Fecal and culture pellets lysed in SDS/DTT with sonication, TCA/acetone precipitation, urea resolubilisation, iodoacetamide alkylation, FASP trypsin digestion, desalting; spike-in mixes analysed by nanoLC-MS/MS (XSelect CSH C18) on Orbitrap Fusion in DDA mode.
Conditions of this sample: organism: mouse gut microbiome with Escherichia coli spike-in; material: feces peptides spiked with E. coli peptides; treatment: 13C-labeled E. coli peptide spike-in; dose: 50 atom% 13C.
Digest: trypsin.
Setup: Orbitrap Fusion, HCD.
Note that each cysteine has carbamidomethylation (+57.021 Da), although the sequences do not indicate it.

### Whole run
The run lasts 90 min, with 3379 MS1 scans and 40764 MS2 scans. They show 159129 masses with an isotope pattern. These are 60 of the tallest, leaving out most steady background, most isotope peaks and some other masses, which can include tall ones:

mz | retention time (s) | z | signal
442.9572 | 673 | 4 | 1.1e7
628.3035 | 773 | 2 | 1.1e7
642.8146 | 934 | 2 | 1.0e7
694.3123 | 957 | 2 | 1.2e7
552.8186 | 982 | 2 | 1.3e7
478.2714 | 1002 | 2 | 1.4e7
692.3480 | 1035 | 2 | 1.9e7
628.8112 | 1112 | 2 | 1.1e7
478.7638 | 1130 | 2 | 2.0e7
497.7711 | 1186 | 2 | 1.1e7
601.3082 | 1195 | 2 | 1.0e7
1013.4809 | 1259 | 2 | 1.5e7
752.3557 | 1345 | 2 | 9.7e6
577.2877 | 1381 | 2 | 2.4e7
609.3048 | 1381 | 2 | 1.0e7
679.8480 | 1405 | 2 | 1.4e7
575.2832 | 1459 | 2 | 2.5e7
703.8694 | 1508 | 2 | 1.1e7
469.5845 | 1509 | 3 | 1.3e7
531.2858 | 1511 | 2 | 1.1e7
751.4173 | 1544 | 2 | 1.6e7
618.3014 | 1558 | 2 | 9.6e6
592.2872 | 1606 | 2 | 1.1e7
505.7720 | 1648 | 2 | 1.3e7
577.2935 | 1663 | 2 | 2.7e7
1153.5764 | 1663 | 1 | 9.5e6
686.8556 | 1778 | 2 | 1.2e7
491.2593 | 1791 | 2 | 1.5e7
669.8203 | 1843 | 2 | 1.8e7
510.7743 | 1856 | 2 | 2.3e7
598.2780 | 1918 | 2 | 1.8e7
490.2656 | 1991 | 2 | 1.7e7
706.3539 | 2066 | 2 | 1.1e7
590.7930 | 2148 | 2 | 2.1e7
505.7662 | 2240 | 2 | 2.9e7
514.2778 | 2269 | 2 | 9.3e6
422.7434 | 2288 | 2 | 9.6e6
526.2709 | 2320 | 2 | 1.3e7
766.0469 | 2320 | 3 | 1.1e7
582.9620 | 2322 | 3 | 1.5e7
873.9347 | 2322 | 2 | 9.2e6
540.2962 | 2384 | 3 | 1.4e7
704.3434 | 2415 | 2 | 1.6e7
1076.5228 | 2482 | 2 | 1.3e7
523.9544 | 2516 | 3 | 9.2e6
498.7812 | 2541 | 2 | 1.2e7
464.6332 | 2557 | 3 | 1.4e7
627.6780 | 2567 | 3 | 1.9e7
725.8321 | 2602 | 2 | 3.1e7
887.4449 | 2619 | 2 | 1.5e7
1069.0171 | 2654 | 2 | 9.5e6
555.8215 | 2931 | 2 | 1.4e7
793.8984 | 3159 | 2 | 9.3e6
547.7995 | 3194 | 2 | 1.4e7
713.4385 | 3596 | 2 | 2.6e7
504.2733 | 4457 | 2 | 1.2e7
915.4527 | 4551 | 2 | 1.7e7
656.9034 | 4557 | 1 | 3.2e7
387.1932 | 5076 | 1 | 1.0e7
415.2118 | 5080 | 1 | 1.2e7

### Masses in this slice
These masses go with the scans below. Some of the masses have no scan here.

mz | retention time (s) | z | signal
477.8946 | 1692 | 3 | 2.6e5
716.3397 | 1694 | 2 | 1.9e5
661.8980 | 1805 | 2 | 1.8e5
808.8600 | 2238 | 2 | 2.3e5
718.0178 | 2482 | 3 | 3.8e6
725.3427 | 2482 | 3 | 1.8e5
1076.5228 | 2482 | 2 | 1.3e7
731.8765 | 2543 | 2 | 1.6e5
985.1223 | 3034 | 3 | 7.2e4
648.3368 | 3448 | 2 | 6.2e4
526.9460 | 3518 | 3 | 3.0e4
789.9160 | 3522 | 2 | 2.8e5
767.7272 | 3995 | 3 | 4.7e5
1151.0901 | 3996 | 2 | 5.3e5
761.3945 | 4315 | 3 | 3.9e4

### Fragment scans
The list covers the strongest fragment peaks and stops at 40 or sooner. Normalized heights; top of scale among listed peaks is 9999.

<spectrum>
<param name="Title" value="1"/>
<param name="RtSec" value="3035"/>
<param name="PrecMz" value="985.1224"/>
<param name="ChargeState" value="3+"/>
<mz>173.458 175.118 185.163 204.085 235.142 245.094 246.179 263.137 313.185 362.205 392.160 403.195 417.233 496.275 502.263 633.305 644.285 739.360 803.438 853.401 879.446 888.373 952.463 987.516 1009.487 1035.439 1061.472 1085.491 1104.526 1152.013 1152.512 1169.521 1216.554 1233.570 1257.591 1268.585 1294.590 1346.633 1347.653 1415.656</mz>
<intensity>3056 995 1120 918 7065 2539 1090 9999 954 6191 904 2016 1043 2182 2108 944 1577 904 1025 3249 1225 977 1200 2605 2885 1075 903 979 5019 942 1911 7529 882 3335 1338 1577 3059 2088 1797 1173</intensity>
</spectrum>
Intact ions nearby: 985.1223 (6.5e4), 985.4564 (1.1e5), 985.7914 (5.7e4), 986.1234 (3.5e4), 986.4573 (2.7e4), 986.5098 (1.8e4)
Candidate sequences:
- YVVMSAPSKDDTPM(ox)FVCGVNQDSYVK [99%]
Identified fragments: 235.14 a2; 245.09 int. PM(ox); 246.18 y2; 263.14 b2; 313.19 int. PSK; 362.21 b3; 392.16 int. PM(ox)F; 496.28 y4; 633.31 b6-H2O; 644.29 int. PSKDDT; 739.36 y6; 853.40 y7; 952.46 y8; 1009.49 y9; 1152.01 y20^2+; 1152.51 y20^2+ 13C; 1169.52 y10; 1268.59 y11; 1294.59 b12; 1415.66 y12

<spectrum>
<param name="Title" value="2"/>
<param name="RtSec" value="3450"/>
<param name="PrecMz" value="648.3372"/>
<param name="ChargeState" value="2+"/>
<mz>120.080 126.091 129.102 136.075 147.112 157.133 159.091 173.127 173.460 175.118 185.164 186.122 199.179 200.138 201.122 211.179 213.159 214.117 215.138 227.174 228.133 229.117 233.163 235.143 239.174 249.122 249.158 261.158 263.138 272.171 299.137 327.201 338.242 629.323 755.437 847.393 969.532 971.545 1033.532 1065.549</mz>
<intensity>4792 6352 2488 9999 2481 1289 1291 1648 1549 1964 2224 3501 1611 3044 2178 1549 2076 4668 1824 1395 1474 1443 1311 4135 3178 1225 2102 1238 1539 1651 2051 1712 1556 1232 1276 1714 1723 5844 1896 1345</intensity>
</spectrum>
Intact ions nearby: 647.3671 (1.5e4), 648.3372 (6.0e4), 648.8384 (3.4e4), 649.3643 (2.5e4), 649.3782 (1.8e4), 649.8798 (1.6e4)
Candidate sequences:
- YYDVLQEIPR [90%]
Identified fragments: 136.08 imm Y; 175.12 y1; 272.17 y2; 299.14 a2; 755.44 y6; 969.53 y8

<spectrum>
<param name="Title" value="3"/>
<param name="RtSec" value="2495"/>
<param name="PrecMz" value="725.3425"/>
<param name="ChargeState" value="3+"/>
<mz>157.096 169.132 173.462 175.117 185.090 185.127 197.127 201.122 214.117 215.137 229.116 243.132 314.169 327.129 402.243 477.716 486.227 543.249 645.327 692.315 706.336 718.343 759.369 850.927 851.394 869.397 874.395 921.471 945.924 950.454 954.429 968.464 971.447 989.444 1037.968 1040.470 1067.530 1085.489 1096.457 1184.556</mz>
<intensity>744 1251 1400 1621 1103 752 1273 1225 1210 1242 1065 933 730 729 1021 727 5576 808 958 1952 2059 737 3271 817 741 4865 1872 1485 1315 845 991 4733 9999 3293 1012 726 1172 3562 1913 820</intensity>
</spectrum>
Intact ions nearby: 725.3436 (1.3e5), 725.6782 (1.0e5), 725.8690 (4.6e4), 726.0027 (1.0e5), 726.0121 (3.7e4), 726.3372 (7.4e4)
Candidate sequences: no reliable match

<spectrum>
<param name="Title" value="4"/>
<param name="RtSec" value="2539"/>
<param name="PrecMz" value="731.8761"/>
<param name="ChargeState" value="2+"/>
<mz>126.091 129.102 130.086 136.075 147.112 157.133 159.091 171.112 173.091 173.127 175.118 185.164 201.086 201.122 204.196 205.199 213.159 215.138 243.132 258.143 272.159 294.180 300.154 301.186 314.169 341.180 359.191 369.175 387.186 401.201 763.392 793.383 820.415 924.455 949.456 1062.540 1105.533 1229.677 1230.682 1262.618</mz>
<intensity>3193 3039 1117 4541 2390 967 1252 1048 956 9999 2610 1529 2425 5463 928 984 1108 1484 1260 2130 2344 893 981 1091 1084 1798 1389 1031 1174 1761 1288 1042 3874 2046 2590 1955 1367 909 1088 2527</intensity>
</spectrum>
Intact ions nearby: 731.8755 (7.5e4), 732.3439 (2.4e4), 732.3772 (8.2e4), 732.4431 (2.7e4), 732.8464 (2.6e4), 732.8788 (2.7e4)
Candidate sequences:
- TVAELEGPNEYLK [99%]
Identified fragments: 129.10 y1-H2O; 130.09 y1-NH3; 136.08 imm Y; 147.11 y1; 171.11 int. VA; 173.09 int. AE-CO; 173.13 a2; 201.09 int. AE; 201.12 b2; 215.14 int. EL-CO; 243.13 int. EL; 272.16 b3; 300.15 int. VAE; 314.17 int. AEL; 401.20 b4; 763.39 y6; 820.42 y7; 949.46 y8; 1062.54 y9; 1262.62 y11

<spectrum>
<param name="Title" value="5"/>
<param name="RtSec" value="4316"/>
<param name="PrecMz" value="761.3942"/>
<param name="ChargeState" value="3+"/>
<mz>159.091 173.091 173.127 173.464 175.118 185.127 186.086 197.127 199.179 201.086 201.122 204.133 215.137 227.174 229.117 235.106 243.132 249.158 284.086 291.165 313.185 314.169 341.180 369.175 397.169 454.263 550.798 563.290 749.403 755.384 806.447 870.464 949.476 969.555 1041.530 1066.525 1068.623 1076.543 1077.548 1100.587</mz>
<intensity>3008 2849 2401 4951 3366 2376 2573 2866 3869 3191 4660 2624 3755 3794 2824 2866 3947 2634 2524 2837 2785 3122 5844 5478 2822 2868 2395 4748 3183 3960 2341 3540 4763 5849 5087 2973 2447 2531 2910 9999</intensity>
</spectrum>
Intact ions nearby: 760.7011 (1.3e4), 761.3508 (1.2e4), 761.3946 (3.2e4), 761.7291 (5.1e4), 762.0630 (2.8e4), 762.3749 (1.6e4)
Candidate sequences:
- QGDLEEIFLHPGESVIQVSGK [90%]
Identified fragments: 186.09 b2; 204.13 y2; 284.09 b3-NH3; 291.17 y3; 397.17 b4-NH3; 550.80 y11^2+; 749.40 y14^2+; 755.38 precursor-H2O^3+; 870.46 y16^2+; 1077.55 y20^2+; 1100.59 y11

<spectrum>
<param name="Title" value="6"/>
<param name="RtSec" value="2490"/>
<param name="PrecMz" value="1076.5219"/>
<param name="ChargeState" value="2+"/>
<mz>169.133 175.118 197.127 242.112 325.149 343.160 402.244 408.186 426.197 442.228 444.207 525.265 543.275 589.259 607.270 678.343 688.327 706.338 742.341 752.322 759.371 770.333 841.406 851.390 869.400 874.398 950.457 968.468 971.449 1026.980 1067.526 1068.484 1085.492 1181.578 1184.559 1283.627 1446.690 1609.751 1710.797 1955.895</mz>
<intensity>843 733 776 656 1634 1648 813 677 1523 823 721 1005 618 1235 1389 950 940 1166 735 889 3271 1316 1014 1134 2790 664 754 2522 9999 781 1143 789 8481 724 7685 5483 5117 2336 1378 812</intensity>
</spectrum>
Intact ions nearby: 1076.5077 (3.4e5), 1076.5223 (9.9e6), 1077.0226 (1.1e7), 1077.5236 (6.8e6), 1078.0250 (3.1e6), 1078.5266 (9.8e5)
Candidate sequences:
- VPSGTTYYVVNPDNNENLR [99%]
Identified fragments: 169.13 a2; 175.12 y1; 197.13 b2; 242.11 int. PSG; 343.16 int. PSGT; 402.24 y3; 426.20 int. YYV; 442.23 b5; 444.21 int. PSGTT; 525.27 b6-H2O; 543.28 b6; 607.27 int. PSGTTY; 678.34 a7; 688.33 b7-H2O; 706.34 b7; 742.34 y6-NH3; 759.37 y6; 841.41 a8; 851.39 b8-H2O; 869.40 b8; 874.40 y7; 950.46 b9-H2O; 968.47 b9; 971.45 y8; 1026.98 y18^2+; 1067.53 b10; 1085.49 y9; 1181.58 b11; 1184.56 y10; 1283.63 y11; 1446.69 y12; 1609.75 y13; 1710.80 y14; 1955.90 y17

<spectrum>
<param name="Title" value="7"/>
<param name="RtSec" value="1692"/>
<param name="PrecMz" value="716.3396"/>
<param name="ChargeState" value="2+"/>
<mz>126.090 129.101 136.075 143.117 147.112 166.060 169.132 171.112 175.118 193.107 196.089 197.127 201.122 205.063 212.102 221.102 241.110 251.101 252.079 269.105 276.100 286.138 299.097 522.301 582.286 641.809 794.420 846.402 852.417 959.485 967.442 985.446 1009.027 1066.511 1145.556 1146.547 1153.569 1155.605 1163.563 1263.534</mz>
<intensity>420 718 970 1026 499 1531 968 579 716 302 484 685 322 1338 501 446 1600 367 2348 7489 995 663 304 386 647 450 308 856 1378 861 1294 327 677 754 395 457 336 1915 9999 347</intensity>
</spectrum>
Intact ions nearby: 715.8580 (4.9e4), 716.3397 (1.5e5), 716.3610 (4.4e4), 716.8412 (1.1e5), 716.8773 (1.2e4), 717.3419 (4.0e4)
Candidate sequences:
- MHPVDSNEISFR [99%]
Identified fragments: 169.13 int. PV-CO; 175.12 y1; 197.13 int. PV; 201.12 int. IS; 241.11 a2; 269.11 b2; 522.30 y4; 582.29 y10^2+; 641.81 y11-H2O^2+; 852.42 y7; 967.44 y8; 1066.51 y9; 1145.56 y10-H2O; 1163.56 y10

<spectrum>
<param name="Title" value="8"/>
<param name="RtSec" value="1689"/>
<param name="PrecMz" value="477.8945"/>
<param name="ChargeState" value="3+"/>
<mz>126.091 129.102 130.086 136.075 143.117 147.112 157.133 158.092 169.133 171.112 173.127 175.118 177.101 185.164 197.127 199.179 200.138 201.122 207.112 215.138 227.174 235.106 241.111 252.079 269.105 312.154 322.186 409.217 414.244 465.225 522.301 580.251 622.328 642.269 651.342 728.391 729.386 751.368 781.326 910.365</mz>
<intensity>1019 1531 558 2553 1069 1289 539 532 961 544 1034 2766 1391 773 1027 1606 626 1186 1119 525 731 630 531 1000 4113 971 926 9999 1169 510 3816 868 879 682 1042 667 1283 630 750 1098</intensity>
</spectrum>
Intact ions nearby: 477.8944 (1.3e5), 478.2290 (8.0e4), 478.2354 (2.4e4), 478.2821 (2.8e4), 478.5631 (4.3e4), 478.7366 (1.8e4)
Same neutral mass as scan 7, in a different charge state and at about the same time. Recurring here: scan 7's b2, y1 and y4.
Candidate sequences:
- MHPVDSNEISFR [99%]
Identified fragments: 158.09 y1-NH3; 169.13 int. PV-CO; 173.13 int. IS-CO; 175.12 y1; 197.13 int. PV; 201.12 int. IS; 207.11 int. SF-CO; 235.11 int. SF; 241.11 a2; 269.11 b2; 312.15 int. PVD; 322.19 y2; 409.22 y3; 465.23 b4; 522.30 y4; 580.25 b5; 642.27 int. PVDSNE; 651.34 y5; 781.33 b7; 910.37 b8

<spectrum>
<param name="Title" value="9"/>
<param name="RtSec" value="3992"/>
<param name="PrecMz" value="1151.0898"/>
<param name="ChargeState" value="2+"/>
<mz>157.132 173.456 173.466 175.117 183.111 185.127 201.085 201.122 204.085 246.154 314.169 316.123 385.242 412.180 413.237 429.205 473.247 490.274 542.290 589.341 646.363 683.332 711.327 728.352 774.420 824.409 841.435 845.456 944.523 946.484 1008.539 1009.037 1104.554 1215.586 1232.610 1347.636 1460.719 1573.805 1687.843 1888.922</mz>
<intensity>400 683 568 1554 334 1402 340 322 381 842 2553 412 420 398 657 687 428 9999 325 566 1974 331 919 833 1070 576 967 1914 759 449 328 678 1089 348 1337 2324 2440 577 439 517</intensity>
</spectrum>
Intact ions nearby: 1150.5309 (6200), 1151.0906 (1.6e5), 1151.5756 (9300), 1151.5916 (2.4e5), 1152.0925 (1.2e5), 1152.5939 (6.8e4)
Candidate sequences:
- LAEVSNNIIDQCVAQGVPFAR [99%]
Identified fragments: 157.13 a2; 175.12 y1; 185.13 b2; 201.09 int. AE; 246.15 y2; 314.17 b3; 316.12 int. SNN; 385.24 a4; 413.24 b4; 429.21 int. SNNI; 473.25 y4-NH3; 490.27 y4; 589.34 y5; 646.36 y6; 711.33 b7-NH3; 728.35 b7; 774.42 y7; 824.41 b8-NH3; 841.44 b8; 845.46 y8; 944.52 y9; 1104.55 y10; 1215.59 y11-NH3; 1232.61 y11; 1347.64 y12; 1460.72 y13; 1573.81 y14; 1687.84 y15; 1888.92 y17

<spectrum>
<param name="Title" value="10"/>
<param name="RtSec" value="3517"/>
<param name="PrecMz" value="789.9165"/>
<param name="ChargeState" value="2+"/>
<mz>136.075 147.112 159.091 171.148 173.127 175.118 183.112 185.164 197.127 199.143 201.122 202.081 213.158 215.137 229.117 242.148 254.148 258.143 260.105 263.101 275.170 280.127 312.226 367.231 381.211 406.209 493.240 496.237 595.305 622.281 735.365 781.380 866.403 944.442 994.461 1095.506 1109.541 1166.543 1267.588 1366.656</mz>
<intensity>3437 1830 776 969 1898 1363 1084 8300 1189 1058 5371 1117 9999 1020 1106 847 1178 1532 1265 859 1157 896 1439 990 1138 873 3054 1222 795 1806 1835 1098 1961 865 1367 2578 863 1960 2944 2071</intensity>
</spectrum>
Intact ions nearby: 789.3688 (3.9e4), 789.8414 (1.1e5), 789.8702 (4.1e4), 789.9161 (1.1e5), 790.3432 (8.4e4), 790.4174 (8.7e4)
Candidate sequences:
- IVVTATQMLESMQK [99%]
Identified fragments: 147.11 y1; 171.15 int. VV-CO; 173.13 int. VT-CO; 183.11 int. VT-H2O; 185.16 a2; 199.14 int. VV; 201.12 int. VT; 213.16 b2; 258.14 y2-NH3; 260.11 int. QM; 275.17 y2; 312.23 b3; 406.21 y3; 493.24 y4; 622.28 y5; 735.37 y6; 866.40 y7; 994.46 y8; 1095.51 y9; 1166.54 y10; 1267.59 y11; 1366.66 y12

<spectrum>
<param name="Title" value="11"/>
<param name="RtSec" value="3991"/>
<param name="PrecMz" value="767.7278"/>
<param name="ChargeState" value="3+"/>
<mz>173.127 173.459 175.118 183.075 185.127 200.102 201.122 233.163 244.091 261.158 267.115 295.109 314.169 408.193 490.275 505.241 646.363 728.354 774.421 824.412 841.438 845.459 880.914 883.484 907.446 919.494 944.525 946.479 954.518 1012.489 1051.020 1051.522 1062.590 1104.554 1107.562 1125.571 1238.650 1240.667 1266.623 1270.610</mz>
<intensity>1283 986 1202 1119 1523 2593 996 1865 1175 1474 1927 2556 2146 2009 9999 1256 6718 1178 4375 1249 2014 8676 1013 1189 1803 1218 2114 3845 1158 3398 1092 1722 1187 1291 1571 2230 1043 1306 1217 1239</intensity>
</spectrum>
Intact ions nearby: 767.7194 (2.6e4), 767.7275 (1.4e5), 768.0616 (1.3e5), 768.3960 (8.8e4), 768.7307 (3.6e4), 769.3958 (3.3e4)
The same neutral mass as scan 9, at another charge and at about the same time. Recurring here: scan 9's b8, y1, y4, y6, y7, y8, y9 and y10.
Candidate sequences:
- LAEVSNNIIDQCVAQGVPFAR [99%]
Identified fragments: 175.12 y1; 185.13 b2; 200.10 int. AQ; 244.09 int. DQ; 314.17 b3; 490.28 y4; 646.36 y6; 728.35 b7; 774.42 y7; 824.41 b8-NH3; 841.44 b8; 845.46 y8; 944.53 y9; 954.52 b9; 1104.55 y10

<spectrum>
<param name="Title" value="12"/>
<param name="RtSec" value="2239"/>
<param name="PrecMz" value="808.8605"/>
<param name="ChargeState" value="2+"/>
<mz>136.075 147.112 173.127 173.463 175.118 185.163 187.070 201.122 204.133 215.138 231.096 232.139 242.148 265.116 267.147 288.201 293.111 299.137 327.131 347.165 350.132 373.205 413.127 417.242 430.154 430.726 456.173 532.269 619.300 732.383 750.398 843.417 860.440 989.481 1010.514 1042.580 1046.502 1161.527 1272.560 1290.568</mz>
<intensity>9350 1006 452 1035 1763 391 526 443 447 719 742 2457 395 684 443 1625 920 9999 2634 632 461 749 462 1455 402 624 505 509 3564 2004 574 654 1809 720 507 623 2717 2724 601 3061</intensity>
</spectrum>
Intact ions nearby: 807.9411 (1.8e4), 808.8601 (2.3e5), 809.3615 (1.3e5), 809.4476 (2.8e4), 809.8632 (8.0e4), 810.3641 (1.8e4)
Candidate sequences:
- YYEDGEQISDEIR [99%]
Identified fragments: 136.08 imm Y; 173.13 int. IS-CO; 175.12 y1; 187.07 int. GE; 201.12 int. IS; 242.15 int. QI; 265.12 int. YE-CO; 288.20 y2; 293.11 int. YE; 299.14 a2; 327.13 b2; 417.24 y3; 430.15 int. DGEQ; 430.73 y7^2+; 456.17 b3; 532.27 y4; 619.30 y5; 732.38 y6; 843.42 y7-NH3; 860.44 y7; 989.48 y8; 1046.50 y9; 1161.53 y10; 1272.56 y11-H2O; 1290.57 y11

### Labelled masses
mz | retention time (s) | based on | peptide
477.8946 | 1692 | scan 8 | MHPVDSNEISFR
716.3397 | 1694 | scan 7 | MHPVDSNEISFR
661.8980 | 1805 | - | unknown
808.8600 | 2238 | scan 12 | YYEDGEQISDEIR
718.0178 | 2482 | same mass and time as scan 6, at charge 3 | VPSGTTYYVVNPDNNENLR
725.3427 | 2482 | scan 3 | unknown
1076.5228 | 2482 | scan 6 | VPSGTTYYVVNPDNNENLR
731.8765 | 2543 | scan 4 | TVAELEGPNEYLK
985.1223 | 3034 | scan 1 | YVVMSAPSKDDTPM(ox)FVCGVNQDSYVK
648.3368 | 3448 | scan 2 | YYDVLQEIPR
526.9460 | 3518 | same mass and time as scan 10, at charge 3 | IVVTATQMLESMQK
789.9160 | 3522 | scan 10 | IVVTATQMLESMQK
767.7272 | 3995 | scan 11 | LAEVSNNIIDQCVAQGVPFAR
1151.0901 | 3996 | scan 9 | LAEVSNNIIDQCVAQGVPFAR
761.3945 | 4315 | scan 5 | QGDLEEIFLHPGESVIQVSGK